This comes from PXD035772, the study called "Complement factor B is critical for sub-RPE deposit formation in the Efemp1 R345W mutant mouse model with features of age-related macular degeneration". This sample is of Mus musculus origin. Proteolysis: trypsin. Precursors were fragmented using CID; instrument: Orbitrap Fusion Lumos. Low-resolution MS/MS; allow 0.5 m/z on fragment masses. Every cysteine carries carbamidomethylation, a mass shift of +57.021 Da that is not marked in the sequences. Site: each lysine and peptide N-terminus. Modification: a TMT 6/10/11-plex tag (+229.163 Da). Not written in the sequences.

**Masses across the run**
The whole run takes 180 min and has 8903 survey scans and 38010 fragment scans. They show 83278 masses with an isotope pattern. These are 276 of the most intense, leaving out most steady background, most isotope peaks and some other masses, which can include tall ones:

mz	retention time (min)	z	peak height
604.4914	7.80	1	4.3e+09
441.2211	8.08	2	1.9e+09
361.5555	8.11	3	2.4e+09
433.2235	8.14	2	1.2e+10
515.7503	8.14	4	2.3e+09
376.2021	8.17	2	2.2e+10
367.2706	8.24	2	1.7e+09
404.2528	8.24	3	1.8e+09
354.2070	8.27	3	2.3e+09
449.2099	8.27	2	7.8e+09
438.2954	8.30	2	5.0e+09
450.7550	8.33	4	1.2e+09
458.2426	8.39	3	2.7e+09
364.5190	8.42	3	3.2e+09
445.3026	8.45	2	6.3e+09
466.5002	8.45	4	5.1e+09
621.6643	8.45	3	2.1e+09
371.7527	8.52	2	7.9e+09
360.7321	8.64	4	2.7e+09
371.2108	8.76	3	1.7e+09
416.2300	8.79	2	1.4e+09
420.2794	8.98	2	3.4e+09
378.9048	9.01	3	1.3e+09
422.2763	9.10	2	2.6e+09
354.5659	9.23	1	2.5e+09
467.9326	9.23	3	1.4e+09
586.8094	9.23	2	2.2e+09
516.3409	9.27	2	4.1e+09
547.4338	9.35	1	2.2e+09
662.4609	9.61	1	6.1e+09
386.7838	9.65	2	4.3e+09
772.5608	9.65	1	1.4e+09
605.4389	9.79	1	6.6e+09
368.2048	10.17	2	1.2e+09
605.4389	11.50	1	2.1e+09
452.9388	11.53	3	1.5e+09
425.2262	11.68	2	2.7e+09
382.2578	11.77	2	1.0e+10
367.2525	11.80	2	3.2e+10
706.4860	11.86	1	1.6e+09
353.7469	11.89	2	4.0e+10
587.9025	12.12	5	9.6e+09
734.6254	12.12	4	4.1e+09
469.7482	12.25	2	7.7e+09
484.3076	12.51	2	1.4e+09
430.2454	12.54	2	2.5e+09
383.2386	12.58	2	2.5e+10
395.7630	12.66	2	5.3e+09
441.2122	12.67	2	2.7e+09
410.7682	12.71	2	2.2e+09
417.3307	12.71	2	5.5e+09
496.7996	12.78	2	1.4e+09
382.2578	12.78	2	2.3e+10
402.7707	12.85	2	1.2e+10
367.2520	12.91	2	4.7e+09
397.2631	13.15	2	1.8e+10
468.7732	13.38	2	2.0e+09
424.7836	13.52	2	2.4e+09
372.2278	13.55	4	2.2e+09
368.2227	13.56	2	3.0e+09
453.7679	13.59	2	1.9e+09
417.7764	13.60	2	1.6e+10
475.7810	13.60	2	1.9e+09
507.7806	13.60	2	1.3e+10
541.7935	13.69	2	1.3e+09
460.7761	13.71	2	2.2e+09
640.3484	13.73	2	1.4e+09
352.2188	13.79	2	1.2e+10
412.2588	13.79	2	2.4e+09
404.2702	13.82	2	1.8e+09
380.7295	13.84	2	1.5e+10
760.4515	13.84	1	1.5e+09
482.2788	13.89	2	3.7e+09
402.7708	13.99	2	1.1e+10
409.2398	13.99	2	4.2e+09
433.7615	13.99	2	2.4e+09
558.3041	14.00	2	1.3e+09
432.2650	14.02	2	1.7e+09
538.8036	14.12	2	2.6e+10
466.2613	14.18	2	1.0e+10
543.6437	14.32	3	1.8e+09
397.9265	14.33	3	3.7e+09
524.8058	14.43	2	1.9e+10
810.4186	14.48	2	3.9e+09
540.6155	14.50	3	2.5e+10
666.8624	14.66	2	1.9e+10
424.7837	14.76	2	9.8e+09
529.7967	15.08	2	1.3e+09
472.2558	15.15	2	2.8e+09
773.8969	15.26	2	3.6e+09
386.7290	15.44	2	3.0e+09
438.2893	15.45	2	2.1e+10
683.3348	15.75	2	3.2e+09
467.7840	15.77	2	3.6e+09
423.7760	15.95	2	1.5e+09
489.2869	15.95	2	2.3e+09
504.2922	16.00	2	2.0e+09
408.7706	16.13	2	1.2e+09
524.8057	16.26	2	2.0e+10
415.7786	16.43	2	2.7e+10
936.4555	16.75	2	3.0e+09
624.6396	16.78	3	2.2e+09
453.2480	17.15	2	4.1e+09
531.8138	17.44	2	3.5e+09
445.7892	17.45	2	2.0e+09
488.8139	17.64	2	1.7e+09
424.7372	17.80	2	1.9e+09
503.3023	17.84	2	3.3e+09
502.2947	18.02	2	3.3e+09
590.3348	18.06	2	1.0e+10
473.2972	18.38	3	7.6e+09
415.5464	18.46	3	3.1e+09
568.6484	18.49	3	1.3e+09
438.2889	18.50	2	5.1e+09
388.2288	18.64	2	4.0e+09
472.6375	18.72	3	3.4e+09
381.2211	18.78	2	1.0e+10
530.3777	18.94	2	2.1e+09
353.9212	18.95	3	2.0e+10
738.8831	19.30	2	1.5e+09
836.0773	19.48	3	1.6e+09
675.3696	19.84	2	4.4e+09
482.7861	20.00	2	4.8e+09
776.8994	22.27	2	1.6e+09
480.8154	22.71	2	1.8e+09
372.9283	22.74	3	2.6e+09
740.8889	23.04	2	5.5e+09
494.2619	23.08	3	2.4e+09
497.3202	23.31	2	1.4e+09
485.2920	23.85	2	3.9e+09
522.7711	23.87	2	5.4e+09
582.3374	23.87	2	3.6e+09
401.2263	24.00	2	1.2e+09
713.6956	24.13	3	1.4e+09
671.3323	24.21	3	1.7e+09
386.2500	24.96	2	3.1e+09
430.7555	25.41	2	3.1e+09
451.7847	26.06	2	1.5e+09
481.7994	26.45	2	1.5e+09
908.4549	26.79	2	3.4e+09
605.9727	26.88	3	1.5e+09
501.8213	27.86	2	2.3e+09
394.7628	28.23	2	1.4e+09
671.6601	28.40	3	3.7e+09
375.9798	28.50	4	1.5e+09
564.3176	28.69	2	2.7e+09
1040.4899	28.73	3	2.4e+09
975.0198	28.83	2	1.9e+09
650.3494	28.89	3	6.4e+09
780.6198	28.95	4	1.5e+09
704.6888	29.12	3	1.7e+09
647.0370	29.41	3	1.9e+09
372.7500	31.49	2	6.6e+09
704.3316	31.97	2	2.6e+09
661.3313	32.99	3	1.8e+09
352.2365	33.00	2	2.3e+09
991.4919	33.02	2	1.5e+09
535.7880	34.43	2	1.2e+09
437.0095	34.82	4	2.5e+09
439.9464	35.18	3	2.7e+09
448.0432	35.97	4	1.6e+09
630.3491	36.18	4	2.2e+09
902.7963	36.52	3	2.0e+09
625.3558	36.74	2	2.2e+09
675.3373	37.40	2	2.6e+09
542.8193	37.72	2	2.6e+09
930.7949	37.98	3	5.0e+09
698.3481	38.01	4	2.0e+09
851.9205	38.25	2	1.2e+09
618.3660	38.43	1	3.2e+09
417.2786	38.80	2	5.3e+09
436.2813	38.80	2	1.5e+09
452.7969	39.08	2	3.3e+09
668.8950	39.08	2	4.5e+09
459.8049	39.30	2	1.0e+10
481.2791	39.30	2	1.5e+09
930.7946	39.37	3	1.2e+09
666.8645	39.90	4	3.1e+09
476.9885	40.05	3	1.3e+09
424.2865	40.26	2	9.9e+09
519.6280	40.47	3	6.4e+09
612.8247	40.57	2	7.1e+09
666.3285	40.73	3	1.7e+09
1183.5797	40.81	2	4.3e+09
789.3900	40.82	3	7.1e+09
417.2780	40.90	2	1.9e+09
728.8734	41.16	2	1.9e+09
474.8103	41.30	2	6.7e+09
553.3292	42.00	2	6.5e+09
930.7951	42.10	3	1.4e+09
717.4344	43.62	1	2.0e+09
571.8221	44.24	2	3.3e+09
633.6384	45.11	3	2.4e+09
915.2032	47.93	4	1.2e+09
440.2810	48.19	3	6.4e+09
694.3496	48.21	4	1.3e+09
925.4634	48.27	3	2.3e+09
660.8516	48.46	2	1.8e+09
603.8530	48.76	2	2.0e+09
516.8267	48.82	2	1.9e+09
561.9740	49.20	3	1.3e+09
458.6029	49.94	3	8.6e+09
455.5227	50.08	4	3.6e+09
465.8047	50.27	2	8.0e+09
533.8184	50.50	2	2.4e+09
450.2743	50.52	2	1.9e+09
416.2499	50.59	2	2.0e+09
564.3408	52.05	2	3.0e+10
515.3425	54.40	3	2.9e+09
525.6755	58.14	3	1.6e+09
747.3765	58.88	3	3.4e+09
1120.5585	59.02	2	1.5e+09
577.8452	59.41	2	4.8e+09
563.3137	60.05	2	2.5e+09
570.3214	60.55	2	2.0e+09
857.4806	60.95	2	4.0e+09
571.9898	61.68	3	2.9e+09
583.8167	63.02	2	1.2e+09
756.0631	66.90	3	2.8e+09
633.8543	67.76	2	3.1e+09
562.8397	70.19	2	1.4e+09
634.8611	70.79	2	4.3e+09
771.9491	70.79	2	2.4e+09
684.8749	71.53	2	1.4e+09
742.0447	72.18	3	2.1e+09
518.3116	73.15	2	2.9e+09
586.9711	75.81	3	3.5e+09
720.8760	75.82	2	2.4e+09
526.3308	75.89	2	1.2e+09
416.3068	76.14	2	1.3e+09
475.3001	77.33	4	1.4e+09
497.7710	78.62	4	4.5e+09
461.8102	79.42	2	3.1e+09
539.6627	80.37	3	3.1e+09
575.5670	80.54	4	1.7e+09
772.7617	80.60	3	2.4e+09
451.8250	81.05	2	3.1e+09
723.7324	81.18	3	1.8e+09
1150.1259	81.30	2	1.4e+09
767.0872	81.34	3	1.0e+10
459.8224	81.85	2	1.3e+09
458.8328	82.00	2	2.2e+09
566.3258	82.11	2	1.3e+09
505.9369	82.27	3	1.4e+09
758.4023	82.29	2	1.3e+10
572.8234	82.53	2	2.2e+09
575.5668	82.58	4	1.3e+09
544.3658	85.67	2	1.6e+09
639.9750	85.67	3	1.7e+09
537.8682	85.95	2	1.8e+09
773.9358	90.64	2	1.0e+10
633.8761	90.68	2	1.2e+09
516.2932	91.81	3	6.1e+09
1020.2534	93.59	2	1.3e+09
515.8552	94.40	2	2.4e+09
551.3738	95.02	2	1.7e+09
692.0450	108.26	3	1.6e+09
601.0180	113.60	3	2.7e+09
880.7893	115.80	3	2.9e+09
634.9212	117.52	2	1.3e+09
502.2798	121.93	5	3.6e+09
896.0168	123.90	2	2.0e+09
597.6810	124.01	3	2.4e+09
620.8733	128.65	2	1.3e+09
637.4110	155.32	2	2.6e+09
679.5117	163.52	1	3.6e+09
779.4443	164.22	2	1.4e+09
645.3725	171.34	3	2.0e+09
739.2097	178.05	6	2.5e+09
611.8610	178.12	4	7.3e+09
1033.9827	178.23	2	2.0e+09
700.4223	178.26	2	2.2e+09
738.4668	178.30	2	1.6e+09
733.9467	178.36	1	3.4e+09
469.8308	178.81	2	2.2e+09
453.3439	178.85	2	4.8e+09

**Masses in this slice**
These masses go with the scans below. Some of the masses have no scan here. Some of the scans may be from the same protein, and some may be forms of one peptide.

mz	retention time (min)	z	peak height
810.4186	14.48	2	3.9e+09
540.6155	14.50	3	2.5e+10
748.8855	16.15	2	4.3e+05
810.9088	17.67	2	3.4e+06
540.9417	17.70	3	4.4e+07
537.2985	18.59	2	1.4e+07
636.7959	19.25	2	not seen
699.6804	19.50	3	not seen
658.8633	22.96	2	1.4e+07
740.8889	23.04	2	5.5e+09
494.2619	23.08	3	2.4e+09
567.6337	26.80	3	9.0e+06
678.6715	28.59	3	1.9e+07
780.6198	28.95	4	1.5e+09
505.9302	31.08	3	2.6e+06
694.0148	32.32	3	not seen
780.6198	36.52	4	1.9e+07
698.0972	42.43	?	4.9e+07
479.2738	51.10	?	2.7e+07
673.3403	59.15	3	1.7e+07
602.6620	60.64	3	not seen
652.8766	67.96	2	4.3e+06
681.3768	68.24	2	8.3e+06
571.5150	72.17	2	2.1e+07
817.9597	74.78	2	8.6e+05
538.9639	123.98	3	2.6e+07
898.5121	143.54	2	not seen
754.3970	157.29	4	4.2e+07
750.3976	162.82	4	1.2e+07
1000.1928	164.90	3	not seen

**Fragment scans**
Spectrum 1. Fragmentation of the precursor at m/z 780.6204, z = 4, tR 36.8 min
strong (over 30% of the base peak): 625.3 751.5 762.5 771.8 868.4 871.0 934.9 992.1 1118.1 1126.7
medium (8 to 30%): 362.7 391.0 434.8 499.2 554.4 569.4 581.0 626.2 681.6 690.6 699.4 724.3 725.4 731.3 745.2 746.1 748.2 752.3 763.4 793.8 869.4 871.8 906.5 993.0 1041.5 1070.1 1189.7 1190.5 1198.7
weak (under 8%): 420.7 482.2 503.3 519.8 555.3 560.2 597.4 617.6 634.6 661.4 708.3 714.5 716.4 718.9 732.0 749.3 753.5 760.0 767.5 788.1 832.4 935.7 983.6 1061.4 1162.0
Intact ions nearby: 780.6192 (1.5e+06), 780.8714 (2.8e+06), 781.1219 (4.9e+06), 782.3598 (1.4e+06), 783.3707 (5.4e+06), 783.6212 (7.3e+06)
Rank 1: GPP(ox)GAVGSP(ox)GVNGAP(ox)GEAGRDGNP(ox)GSDGPP(ox)GR
Assignment confidence: less likely
Other possibilities: GPP(ox)GAVGSP(ox)GVNGAPGEAGRDGNP(ox)GSDGP(ox)P(ox)GR (less likely)
Same sequence; the site is what is uncertain.
Fragment annotation under the best match: 1126.7 (y_24++), 751.5 (y_24+++), 871.0 (y_18++), 992.1 (y_21++), 868.4 (b_8), 625.3 (b_5), 934.9 (y_20++), 724.3 (b_6), 1070.1 (y_23++), 1198.7 (y_26++), 869.4 (b_8 13C), 626.2 (b_5 13C), 581.0 (y_18+++), 499.2 (y_5), 906.5 (y_19++), 1189.7 (y_26-H2O++), 554.4 (b_4), 1041.5 (y_22++), 725.4 (b_6 13C), 482.2 (y_5-NH3)

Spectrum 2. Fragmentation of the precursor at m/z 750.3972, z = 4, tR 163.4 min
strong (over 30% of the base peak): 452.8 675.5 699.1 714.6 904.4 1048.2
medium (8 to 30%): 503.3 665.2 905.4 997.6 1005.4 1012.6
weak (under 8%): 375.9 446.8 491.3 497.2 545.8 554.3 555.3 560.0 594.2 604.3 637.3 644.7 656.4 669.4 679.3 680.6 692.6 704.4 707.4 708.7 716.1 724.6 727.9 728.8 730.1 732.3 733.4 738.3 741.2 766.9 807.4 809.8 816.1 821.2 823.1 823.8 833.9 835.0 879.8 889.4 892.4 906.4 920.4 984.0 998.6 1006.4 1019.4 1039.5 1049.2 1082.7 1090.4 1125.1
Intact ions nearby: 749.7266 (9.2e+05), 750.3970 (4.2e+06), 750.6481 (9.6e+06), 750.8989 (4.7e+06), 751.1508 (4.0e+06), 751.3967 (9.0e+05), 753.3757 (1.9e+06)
Rank 1: GYSGLQGLP(ox)GLAGLHGDQGAPGPVGPAGPR
Assignment confidence: more likely than not
Fragment annotation: 1048.2 (b_20++), 452.8 (y_10++), 904.4 (y_10), 997.6 (y_22++), 1012.6 (b_19++), 905.4 (y_10 13C), 503.3 (b_8++), 1005.4 (b_8), 554.3 (y_6), 892.4 (b_7), 732.3 (y_8-H2O), 807.4 (y_9), 1125.1 (b_22++), 497.2 (y_5), 984.0 (b_18++), 1006.4 (b_8 13C), 733.4 (y_8-H2O 13C), 555.3 (y_6 13C)

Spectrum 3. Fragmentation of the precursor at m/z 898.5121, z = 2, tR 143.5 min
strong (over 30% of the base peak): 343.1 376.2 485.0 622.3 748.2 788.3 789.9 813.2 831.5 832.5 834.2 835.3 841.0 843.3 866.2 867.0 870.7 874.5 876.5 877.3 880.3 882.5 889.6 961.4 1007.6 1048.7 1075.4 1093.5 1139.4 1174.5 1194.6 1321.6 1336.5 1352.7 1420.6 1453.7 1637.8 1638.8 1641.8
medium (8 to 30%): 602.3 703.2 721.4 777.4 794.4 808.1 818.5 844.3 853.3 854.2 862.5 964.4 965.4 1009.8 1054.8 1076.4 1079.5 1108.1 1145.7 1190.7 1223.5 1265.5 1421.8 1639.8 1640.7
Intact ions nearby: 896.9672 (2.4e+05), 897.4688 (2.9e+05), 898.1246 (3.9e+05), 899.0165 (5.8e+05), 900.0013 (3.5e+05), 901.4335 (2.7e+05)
Rank 1: ITSATEENVFVK
Assignment confidence: almost certain
Fragment annotation: 889.6 (precursor-H2O++), 1453.7 (y_11), 832.5 (b_6), 1420.6 (b_11), 1321.6 (b_10), 1194.6 (y_8), 376.2 (y_1), 961.4 (b_7), 622.3 (y_3), 1352.7 (y_10), 1174.5 (b_9), 1075.4 (b_8), 343.1 (b_1), 1093.5 (y_7), 964.4 (y_6), 721.4 (y_4), 1421.8 (b_11 13C), 602.3 (b_4), 1265.5 (y_9), 1076.4 (b_8 13C), 703.2 (b_5), 818.5 (y_5-NH3)

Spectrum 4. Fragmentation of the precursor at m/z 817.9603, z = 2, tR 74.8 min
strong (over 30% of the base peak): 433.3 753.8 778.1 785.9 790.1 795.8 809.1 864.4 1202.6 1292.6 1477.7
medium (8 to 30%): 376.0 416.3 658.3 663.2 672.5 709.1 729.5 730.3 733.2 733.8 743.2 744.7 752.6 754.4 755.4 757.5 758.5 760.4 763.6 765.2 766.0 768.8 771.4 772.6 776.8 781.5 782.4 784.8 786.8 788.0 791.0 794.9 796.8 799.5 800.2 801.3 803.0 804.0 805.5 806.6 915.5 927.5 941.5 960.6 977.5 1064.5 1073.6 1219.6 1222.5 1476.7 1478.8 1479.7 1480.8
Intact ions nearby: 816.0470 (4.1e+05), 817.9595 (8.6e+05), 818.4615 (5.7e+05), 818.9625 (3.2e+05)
Rank 1: IGGNSLSNTEGK
Assignment confidence: almost certain
Fragment annotation: 809.1 (precursor-H2O++), 1292.6 (y_11), 1202.6 (b_10), 864.4 (y_6), 433.3 (y_2), 771.4 (b_6), 658.3 (b_5), 416.3 (y_2-NH3), 754.4 (b_6-NH3), 663.2 (y_4), 760.4 (y_5-NH3), 1064.5 (y_8), 977.5 (y_7), 772.6 (b_6 13C), 1073.6 (b_9)

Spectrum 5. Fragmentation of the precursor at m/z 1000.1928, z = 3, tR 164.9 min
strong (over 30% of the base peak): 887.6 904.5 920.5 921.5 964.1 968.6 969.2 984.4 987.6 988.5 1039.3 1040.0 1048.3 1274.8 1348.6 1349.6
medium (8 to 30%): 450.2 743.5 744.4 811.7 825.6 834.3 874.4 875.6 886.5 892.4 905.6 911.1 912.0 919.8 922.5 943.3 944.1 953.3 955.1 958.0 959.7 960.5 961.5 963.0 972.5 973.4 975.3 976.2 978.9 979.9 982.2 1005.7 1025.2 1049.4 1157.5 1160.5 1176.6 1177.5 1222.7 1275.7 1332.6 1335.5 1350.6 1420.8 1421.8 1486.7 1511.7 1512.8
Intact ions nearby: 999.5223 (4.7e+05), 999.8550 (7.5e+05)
Rank 1: none found

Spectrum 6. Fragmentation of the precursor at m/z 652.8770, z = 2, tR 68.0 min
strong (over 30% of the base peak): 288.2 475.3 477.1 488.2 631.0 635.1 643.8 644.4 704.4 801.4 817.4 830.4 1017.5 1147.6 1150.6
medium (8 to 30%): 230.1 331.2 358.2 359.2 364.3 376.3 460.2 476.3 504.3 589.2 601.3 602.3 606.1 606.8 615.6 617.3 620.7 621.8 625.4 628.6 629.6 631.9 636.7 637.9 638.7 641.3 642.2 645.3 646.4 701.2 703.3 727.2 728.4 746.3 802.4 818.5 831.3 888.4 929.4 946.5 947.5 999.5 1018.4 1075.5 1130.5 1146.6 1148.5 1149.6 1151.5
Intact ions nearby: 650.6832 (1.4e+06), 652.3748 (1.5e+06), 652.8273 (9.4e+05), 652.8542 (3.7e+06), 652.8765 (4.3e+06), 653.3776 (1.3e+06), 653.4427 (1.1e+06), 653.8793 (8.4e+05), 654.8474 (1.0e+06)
Rank 1: EELGGDVK
Assignment confidence: highly likely
Fragment annotation: 830.4 (b_6), 475.3 (y_2), 643.8 (precursor-H2O++), 704.4 (y_5), 488.2 (b_2), 817.4 (y_6), 601.3 (b_3), 376.3 (y_1), 929.4 (b_7), 831.3 (b_6 13C), 946.5 (y_7), 358.2 (y_1-H2O), 476.3 (y_2 13C), 359.2 (b_1), 602.3 (b_3 13C), 331.2 (a_1), 460.2 (a_2), 818.5 (y_6 13C)

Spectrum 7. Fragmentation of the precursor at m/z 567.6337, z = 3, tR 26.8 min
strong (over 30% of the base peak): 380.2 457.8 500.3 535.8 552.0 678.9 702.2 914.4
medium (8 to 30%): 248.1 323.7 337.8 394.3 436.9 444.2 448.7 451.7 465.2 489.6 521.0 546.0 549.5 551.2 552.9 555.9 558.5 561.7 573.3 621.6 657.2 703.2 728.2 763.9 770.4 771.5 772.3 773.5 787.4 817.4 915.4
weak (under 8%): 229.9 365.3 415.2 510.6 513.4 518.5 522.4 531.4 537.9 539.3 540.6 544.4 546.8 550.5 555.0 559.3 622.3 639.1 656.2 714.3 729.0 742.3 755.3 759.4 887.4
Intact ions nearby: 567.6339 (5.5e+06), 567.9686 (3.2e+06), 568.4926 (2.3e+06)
Rank 1: RNSSLPDENNVAR
Assignment confidence: almost certain
Fragment annotation: 500.3 (b_2 or b_7++), 457.8 (y_8++), 678.9 (b_10++), 702.2 (y_6), 914.4 (y_8), 561.7 (precursor-H2O+++), 763.9 (b_12++), 555.9 (b_8-H2O++), 394.3 (b_5++), 770.4 (b_5-NH3), 787.4 (b_5), 703.2 (y_6 13C), 915.4 (y_8 13C), 337.8 (b_4++), 771.5 (b_5-NH3 13C), 817.4 (y_7), 573.3 (y_5)

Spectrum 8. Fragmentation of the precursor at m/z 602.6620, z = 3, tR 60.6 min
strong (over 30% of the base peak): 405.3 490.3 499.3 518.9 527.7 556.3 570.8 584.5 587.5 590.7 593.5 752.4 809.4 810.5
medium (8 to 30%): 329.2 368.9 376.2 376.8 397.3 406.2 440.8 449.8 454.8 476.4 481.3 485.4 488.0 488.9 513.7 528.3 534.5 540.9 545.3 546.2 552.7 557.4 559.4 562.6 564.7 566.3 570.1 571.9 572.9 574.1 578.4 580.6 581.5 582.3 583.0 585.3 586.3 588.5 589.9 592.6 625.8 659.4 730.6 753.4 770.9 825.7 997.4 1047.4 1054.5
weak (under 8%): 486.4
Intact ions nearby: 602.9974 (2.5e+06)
Rank 1: GEP(ox)GPAGSVGPVGAVGPR
Assignment confidence: more likely than not
Fragment annotation: 809.4 (y_9), 490.3 (b_9-H2O++), 752.4 (y_8), 499.3 (y_5), 518.9 (b_10-H2O++), 527.7 (b_10++), 810.5 (y_9 13C), 405.3 (y_9++), 556.3 (y_6), 376.8 (y_8++), 481.3 (y_5-H2O), 1054.5 (b_10), 753.4 (y_8 13C), 997.4 (b_9), 625.8 (b_12++), 557.4 (y_6 13C), 329.2 (y_3), 454.8 (y_10++), 562.6 (y_13++)

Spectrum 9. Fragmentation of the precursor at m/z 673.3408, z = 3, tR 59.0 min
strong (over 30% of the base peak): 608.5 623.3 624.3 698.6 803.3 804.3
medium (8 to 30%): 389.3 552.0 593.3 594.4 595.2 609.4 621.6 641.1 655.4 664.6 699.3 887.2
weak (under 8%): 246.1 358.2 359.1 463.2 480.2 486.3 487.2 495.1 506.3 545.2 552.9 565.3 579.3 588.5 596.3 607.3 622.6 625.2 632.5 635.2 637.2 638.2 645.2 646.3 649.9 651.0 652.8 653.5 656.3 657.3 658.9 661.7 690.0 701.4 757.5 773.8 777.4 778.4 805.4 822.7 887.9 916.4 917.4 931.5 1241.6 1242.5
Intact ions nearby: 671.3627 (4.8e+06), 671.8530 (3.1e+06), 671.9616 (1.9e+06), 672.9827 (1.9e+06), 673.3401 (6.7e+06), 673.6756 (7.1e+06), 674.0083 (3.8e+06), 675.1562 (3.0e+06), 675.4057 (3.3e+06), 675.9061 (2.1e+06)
Rank 1: QQHPGPGGNIPAEMEAR
Assignment confidence: almost certain
Fragment annotation: 698.6 (y_14++), 623.3 (b_3), 803.3 (y_7), 608.5 (b_10++), 624.3 (b_3 13C), 804.3 (y_7 13C), 552.0 (b_9++), 887.2 (b_15++), 595.2 (a_3), 621.6 (y_12++), 641.1 (y_13-H2O++), 389.3 (b_5++), 486.3 (b_2), 246.1 (y_2), 777.4 (b_5), 1241.6 (y_12), 649.9 (y_13++), 506.3 (y_4), 635.2 (y_5), 931.5 (b_7), 916.4 (y_8)

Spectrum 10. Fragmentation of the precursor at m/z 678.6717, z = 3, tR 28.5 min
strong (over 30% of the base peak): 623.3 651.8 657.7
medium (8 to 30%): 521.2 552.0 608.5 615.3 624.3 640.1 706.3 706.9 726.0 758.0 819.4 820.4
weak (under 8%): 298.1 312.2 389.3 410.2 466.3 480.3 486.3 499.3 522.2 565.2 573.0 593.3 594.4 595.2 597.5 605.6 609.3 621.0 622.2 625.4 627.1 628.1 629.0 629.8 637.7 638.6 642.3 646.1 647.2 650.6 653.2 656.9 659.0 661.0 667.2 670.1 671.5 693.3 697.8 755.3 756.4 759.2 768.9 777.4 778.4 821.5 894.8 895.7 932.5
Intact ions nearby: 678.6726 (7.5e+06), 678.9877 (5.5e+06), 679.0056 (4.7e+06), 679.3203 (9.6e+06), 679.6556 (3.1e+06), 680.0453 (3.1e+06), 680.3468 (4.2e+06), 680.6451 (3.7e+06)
Compared with scan 9, this peptide measures about 15.99 Da heavier. Shared peaks include that scan's b_2, b_3, b_5, b_9++ and b_10++. Shifted by that mass, divided by the ion's charge: scan 9's y_7 to 819.4, y_8 to 932.5, y_13++ to 657.7, y_14++ to 706.3.
Rank 1: QQHPGPGGNIPAEM(ox)EAR
Assignment confidence: almost certain
Fragment annotation: 657.7 (y_13++), 623.3 (b_3), 608.5 (b_10++), 706.3 (y_14++), 819.4 (y_7), 624.3 (b_3 13C), 552.0 (b_9++), 820.4 (y_7 13C), 777.4 (b_5), 486.3 (b_2), 656.9 (b_11++), 778.4 (b_5 13C), 932.5 (y_8)

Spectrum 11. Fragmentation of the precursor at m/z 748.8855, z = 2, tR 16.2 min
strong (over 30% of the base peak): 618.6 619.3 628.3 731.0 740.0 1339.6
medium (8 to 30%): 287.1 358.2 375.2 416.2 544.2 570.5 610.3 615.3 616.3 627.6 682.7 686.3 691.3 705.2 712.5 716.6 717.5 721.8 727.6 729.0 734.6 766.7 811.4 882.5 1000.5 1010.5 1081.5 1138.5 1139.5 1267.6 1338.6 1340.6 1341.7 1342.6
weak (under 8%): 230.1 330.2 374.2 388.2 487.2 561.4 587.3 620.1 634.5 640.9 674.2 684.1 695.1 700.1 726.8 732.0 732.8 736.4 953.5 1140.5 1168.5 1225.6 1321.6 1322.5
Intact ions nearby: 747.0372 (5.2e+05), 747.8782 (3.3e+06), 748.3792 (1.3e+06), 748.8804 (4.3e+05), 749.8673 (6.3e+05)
Rank 1: unknown

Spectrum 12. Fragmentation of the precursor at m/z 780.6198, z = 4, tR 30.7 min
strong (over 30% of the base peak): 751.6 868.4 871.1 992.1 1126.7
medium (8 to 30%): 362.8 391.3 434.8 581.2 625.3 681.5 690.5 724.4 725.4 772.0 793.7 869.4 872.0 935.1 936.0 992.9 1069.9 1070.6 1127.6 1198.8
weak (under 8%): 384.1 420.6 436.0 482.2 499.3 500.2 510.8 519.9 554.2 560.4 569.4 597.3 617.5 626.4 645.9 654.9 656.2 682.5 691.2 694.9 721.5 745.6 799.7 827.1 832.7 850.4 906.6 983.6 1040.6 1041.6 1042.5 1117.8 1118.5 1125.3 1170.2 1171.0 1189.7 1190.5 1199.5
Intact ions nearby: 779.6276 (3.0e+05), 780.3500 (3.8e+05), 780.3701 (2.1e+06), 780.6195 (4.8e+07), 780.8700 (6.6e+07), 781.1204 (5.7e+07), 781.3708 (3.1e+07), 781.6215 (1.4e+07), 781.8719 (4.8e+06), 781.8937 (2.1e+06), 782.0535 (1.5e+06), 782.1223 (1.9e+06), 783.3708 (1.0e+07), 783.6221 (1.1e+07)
Rank 1: GPP(ox)GAVGSP(ox)GVNGAP(ox)GEAGRDGNP(ox)GSDGPP(ox)GR
Assignment confidence: more likely than not
Fragment annotation: 751.6 (y_24+++), 1126.7 (y_24++), 871.1 (y_18++), 868.4 (b_8), 992.1 (y_21++), 935.1 (y_20++), 625.3 (b_5), 724.4 (b_6), 869.4 (b_8 13C), 391.3 (b_7++), 434.8 (b_8++), 1198.8 (y_26++), 690.5 (b_14++), 1069.9 (y_23++), 725.4 (b_6 13C), 581.2 (y_18+++), 362.8 (b_6++), 1041.6 (y_22++), 626.4 (b_5 13C), 906.6 (y_19++), 1170.2 (y_25++), 554.2 (b_4), 499.3 (y_5), 384.1 (b_2)

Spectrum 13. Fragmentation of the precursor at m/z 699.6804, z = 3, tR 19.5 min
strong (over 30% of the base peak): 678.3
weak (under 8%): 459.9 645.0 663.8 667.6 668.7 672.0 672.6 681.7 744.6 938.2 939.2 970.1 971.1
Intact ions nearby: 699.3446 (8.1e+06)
Rank 1: SEGTSARP(ox)GSEAMVASSAR via the M+1 peak
Assignment confidence: about even
Other possibilities: SEGTSARPGSEAM(ox)VASSAR via the M+1 peak (less likely)
Same sequence; the site is what is uncertain.
Fragment annotation under the best match: no assignments

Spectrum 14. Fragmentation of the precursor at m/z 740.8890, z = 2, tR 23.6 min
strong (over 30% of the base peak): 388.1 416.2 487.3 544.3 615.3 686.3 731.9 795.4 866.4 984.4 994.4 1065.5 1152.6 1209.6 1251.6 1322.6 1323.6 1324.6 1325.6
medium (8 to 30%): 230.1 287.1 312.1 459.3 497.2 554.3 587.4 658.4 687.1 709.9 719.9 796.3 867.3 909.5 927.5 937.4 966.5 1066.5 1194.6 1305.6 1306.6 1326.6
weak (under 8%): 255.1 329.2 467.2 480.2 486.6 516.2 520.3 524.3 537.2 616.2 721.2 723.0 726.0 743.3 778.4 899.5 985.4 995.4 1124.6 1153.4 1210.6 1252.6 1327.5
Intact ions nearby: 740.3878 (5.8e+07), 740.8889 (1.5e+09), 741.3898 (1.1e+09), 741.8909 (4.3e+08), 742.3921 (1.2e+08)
Rank 1: GEAGAAGPSGPAGPR
Assignment confidence: almost certain
Fragment annotation: 1065.5 (y_13), 686.3 (b_6), 994.4 (y_12), 795.4 (y_9), 615.3 (b_5), 416.2 (b_2), 866.4 (y_10), 1152.6 (b_12), 984.4 (b_10), 1209.6 (b_13), 544.3 (b_4), 487.3 (b_3), 731.9 (precursor-H2O++), 388.1 (a_2), 937.4 (y_11), 927.5 (b_9), 587.4 (a_5), 1194.6 (y_14), 554.3 (y_6), 1066.5 (y_13 13C), 459.3 (a_3), 287.1 (b_1), 497.2 (y_5), 687.1 (b_6 13C), 312.1 (y_3-NH3 or y_7-H2O++), 867.3 (y_10 13C), 909.5 (b_9-H2O), 966.5 (b_10-H2O), 796.3 (y_9 13C), 658.4 (a_6), 778.4 (y_9-NH3), 1124.6 (a_12), 721.2 (y_8-NH3), 995.4 (y_12 13C), 480.2 (y_5-NH3), 537.2 (y_6-NH3), 985.4 (b_10 13C), 255.1 (y_2-NH3), 743.3 (b_7), 1153.4 (b_12 13C), 516.2 (a_4), 329.2 (y_3), 1210.6 (b_13 13C), 899.5 (a_9), 616.2 (b_5 13C), 524.3 (y_13-H2O++)

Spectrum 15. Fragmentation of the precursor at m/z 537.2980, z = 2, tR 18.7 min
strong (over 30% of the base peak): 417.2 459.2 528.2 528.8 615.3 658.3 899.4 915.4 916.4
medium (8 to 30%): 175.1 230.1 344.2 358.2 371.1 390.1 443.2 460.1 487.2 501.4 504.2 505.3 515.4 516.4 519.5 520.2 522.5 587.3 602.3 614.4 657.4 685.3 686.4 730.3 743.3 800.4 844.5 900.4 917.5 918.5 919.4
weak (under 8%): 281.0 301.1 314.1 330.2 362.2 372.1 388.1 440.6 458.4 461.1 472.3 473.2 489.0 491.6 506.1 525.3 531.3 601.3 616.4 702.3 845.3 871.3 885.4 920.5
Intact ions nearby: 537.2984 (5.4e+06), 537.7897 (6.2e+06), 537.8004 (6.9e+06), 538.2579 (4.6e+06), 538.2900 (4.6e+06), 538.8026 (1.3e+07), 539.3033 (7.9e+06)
Rank 1: NDGAVGGVR
Assignment confidence: almost certain
Fragment annotation: 615.3 (y_7), 459.2 (b_2), 528.2 (precursor-H2O++), 899.4 (b_8), 800.4 (b_7), 686.4 (b_5), 587.3 (b_4), 743.3 (b_6), 730.3 (y_8), 344.2 (b_1), 900.4 (b_8 13C), 175.1 (y_1), 487.2 (y_5), 460.1 (b_2 13C), 616.4 (y_7 13C), 388.1 (y_4), 314.1 (y_3-NH3)

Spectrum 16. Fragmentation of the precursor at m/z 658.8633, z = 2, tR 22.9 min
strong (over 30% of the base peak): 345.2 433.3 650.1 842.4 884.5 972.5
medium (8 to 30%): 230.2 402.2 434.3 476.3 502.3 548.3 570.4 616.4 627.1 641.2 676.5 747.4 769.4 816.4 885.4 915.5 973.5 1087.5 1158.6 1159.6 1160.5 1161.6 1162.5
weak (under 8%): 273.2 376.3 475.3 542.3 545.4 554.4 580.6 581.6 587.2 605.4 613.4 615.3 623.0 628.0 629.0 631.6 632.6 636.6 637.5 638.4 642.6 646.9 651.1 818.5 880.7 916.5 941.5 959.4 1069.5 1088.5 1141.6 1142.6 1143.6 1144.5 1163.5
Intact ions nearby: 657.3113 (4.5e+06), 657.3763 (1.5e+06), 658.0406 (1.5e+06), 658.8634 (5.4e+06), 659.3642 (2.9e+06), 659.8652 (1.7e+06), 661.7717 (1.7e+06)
Rank 1: DGPAAQDGK
Assignment confidence: almost certain
Fragment annotation: 433.3 (y_2), 884.5 (b_7), 972.5 (y_8), 650.1 (precursor-H2O++), 345.2 (b_1), 641.2 (b_5), 885.4 (b_7 13C), 915.5 (y_7), 548.3 (y_3), 570.4 (b_4), 747.4 (y_5), 973.5 (y_8 13C), 434.3 (y_2 13C), 402.2 (b_2), 769.4 (b_6), 676.5 (y_4), 542.3 (a_4), 613.4 (a_5), 376.3 (y_1), 818.5 (y_6), 916.5 (y_7 13C), 941.5 (b_8)

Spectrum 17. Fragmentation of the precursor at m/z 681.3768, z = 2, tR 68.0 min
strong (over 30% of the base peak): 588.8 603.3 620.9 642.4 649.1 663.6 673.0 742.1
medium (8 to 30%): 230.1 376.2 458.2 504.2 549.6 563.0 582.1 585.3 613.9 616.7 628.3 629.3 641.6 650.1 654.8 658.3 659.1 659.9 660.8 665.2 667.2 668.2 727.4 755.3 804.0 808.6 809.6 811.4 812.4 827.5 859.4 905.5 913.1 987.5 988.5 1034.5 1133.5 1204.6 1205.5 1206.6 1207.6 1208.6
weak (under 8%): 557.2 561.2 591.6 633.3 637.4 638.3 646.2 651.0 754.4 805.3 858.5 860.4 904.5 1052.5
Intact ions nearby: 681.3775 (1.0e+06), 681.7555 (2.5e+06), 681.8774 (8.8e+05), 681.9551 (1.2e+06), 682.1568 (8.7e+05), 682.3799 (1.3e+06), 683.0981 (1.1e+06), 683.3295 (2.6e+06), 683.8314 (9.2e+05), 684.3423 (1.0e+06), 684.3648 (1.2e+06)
Rank 1: VEVATEETVR
Assignment confidence: highly likely
Fragment annotation: 628.3 (b_4), 458.2 (b_2), 504.2 (y_4), 987.5 (b_7), 633.3 (y_5), 904.5 (y_8), 557.2 (b_3), 858.5 (b_6), 805.3 (y_7)

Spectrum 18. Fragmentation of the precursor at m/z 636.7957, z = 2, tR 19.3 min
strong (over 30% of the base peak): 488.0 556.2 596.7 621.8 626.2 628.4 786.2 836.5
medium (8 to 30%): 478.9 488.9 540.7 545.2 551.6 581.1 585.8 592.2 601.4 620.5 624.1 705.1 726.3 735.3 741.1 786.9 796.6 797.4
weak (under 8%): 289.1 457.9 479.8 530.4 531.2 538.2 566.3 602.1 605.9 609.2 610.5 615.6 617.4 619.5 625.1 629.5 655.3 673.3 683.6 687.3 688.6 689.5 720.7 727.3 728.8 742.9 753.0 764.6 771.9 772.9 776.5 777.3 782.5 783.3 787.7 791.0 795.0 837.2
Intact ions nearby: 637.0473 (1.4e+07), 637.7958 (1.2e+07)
Rank 1: no confident match

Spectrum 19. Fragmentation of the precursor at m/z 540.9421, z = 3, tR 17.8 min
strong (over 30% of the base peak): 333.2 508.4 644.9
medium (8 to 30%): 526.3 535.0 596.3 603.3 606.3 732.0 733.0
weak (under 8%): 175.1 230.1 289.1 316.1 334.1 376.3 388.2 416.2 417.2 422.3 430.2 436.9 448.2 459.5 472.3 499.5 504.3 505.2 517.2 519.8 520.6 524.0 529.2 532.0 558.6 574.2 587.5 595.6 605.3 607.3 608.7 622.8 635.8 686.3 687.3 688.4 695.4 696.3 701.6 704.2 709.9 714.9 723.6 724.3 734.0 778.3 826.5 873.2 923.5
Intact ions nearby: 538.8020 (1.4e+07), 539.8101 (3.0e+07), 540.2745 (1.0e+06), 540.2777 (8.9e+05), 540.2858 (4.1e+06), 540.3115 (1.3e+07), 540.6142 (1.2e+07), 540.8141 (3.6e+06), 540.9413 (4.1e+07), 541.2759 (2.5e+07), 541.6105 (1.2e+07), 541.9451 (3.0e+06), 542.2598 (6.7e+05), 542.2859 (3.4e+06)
Rank 1: GETGLRGDTGN(deam)TGR
Assignment confidence: almost certain
Fragment annotation: 644.9 (b_11++), 508.4 (b_8++), 333.2 (y_3), 603.3 (y_12++), 535.0 (precursor-H2O+++), 606.3 (y_6), 695.4 (b_12++), 416.2 (b_2), 422.3 (b_6++), 574.2 (b_4), 778.3 (y_8), 687.3 (b_5), 505.2 (y_5), 587.5 (b_10++), 175.1 (y_1), 430.2 (y_4-H2O), 686.3 (b_12-H2O++), 635.8 (b_11-H2O++), 607.3 (y_6 13C), 688.4 (b_5 13C), 417.2 (b_2 13C)

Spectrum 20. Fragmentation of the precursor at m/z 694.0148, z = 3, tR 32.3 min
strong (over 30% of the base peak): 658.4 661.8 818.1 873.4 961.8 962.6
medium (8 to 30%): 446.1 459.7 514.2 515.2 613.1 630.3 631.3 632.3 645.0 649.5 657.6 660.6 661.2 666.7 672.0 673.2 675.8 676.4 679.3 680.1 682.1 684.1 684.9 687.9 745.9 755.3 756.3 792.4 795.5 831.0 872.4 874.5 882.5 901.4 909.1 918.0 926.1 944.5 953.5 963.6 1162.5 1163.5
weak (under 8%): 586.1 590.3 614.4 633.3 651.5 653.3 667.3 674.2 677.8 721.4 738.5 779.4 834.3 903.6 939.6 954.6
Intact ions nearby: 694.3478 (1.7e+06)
Rank 1: SEGTSARPGSEAMVASSAR
Assignment confidence: almost certain
Fragment annotation: 873.4 (y_18-H2O++), 818.1 (y_17++), 745.9 (b_13++), 1162.5 (y_12), 645.0 (b_11++), 795.5 (b_14++), 953.5 (b_18++), 831.0 (b_15++), 901.4 (b_7-NH3), 909.1 (b_17-H2O++), 792.4 (y_8), 673.2 (b_5-H2O), 446.1 (b_2), 918.0 (b_17++), 1163.5 (y_12 13C), 882.5 (y_18++), 674.2 (b_5-H2O 13C), 721.4 (y_7), 590.3 (y_6)

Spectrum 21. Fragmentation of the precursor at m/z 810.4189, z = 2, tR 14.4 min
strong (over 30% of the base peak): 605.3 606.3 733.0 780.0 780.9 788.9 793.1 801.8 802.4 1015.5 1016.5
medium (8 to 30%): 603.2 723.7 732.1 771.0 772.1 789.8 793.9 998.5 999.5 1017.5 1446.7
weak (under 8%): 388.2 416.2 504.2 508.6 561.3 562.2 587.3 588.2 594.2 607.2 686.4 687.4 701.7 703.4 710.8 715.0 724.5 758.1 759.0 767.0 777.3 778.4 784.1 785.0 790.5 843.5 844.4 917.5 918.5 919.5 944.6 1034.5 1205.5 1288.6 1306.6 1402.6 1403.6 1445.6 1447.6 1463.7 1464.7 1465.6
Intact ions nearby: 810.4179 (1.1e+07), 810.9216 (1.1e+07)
Against scan 19, this peptide measures about 0.98 Da lighter. Recurring here: that scan's b_2, b_5 and y_12++.
Rank 1: GETGLRGDTGNTGR
Assignment confidence: almost certain
Fragment annotation: 605.3 (y_6), 1015.5 (b_8), 801.8 (precursor-H2O++), 603.2 (y_12++), 723.7 (b_13++), 998.5 (b_8-NH3), 777.3 (y_8), 588.2 (y_6-NH3), 416.2 (b_2), 843.5 (b_6), 1445.6 (b_13), 687.4 (b_5), 504.2 (y_5), 703.4 (y_7-NH3), 388.2 (a_2)

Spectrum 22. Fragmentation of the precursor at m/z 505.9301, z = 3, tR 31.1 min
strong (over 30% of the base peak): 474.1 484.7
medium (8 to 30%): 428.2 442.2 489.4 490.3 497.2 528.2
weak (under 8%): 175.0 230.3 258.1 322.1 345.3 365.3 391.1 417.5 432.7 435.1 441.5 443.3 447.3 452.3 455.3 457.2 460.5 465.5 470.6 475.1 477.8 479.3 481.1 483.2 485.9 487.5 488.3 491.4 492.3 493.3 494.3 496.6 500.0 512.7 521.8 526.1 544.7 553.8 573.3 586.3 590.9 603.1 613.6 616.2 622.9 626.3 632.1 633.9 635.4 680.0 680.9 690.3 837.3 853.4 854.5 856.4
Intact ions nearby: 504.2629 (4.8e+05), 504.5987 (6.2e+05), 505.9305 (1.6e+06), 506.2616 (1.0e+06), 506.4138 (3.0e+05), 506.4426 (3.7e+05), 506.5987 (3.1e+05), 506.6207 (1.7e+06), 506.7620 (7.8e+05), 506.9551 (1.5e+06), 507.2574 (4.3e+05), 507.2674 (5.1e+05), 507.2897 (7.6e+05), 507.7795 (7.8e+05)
Rank 1: DEVRPM(ox)DGVPR
Assignment confidence: almost certain
Fragment annotation: 474.1 (b_2), 428.2 (y_4), 487.5 (b_6++), 521.8 (y_9++), 622.9 (b_9++), 475.1 (b_2 13C), 690.3 (y_6), 345.3 (b_1), 586.3 (y_10++)

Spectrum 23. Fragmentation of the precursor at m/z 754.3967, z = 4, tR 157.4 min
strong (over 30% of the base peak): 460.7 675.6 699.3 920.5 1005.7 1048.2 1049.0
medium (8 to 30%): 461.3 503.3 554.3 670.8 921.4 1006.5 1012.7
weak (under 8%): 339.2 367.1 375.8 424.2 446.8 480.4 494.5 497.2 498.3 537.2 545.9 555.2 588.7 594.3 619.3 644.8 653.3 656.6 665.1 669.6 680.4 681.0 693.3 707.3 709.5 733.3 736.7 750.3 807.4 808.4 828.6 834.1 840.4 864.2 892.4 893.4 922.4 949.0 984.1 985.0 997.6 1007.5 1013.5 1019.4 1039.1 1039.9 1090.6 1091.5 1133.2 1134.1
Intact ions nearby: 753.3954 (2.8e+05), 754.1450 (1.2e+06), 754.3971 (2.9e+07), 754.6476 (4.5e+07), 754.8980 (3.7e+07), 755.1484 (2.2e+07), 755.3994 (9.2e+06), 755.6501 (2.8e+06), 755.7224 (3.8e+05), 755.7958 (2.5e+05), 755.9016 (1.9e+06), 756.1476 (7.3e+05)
Rank 1: GYSGLQGLP(ox)GLAGLHGDQGAP(ox)GPVGPAGPR
Assignment confidence: more likely than not
Fragment annotation: 1048.2 (b_20++), 1005.7 (y_22++), 460.7 (y_10++), 920.5 (y_10), 921.4 (y_10 13C), 1012.7 (b_19++), 554.3 (y_6), 503.3 (b_8++), 670.8 (y_22+++), 375.8 (y_8++), 892.4 (b_7), 497.2 (y_5), 1133.2 (b_22++), 828.6 (y_18++), 555.2 (y_6 13C), 807.4 (y_9), 1039.1 (b_20-H2O++), 893.4 (b_7 13C), 984.1 (b_18++), 594.3 (b_4), 864.2 (y_19++), 834.1 (b_15++), 653.3 (y_7), 808.4 (y_9 13C), 498.3 (y_5 13C)

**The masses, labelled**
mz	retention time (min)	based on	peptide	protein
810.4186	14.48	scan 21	GETGLRGDTGNTGR	Col1a2
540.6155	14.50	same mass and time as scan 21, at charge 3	GETGLRGDTGNTGR	Col1a2
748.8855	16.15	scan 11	not assigned	-
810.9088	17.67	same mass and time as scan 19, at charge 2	GETGLRGDTGN(deam)TGR	Col1a2
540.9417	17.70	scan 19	GETGLRGDTGN(deam)TGR	Col1a2
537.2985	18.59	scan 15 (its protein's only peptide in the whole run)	NDGAVGGVR	Clip2 (rests on one peptide)
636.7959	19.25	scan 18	not assigned	-
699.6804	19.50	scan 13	SEGTSARP(ox)GSEAMVASSAR via the M+1 peak (only a guess)	Ahnak2, if the peptide is right
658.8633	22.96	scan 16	DGPAAQDGK	Magi3 (or a close relative)
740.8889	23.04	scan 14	GEAGAAGPSGPAGPR	Col1a2
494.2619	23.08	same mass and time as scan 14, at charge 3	GEAGAAGPSGPAGPR	Col1a2
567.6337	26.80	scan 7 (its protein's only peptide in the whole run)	RNSSLPDENNVAR	Evi5l (rests on one peptide)
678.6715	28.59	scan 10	QQHPGPGGNIPAEM(ox)EAR	Ahnak2
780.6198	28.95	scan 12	GPP(ox)GAVGSP(ox)GVNGAP(ox)GEAGRDGNP(ox)GSDGPP(ox)GR (uncertain)	Col1a2, if the peptide is right
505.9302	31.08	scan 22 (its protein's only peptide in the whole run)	DEVRPM(ox)DGVPR	Lipe (rests on one peptide)
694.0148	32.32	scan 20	SEGTSARPGSEAMVASSAR	Ahnak2
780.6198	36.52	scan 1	GPP(ox)GAVGSP(ox)GVNGAP(ox)GEAGRDGNP(ox)GSDGPP(ox)GR (only a guess)	Col1a2, if the peptide is right
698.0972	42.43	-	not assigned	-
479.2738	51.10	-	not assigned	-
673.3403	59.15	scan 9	QQHPGPGGNIPAEMEAR	Ahnak2
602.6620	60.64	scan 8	GEP(ox)GPAGSVGPVGAVGPR (uncertain)	Col1a2, if the peptide is right
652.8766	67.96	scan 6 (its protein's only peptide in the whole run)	EELGGDVK	Kdm5c (rests on one peptide)
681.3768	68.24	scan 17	VEVATEETVR	Epb41l1
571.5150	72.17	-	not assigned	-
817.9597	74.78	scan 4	IGGNSLSNTEGK	Magi3
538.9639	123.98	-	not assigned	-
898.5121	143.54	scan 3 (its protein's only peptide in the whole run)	ITSATEENVFVK	C5 (rests on one peptide)
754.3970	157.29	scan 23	GYSGLQGLP(ox)GLAGLHGDQGAP(ox)GPVGPAGPR (uncertain)	Col1a2, if the peptide is right
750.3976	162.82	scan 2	GYSGLQGLP(ox)GLAGLHGDQGAPGPVGPAGPR (uncertain)	Col1a2, if the peptide is right
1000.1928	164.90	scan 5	not assigned	-

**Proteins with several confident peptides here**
- Scans 4 and 16: 2 peptides of Membrane-associated guanylate kinase, WW and PDZ domain-containing protein 3 (Magi3, Q9EQJ9). These scans cover residues 445-453 and 1294-1305 of its 1476 residues. 1 of the peptides could also come from a close relative.
- Scans 9, 10 and 20: 2 peptides of AHNAK nucleoprotein 2 (Ahnak2, A0A7N9VR94). These scans cover residues 3058-3074 and 3460-3478 of its 3501 residues. Scan 13 may belong here too.
- Scans 14, 19 and 21: 2 peptides of Collagen alpha-2(I) chain (Col1a2, Q01149). These scans cover residues 664-677 and 700-714 of its 1372 residues. Scans 1, 2, 8, 12 and 23 may belong here too.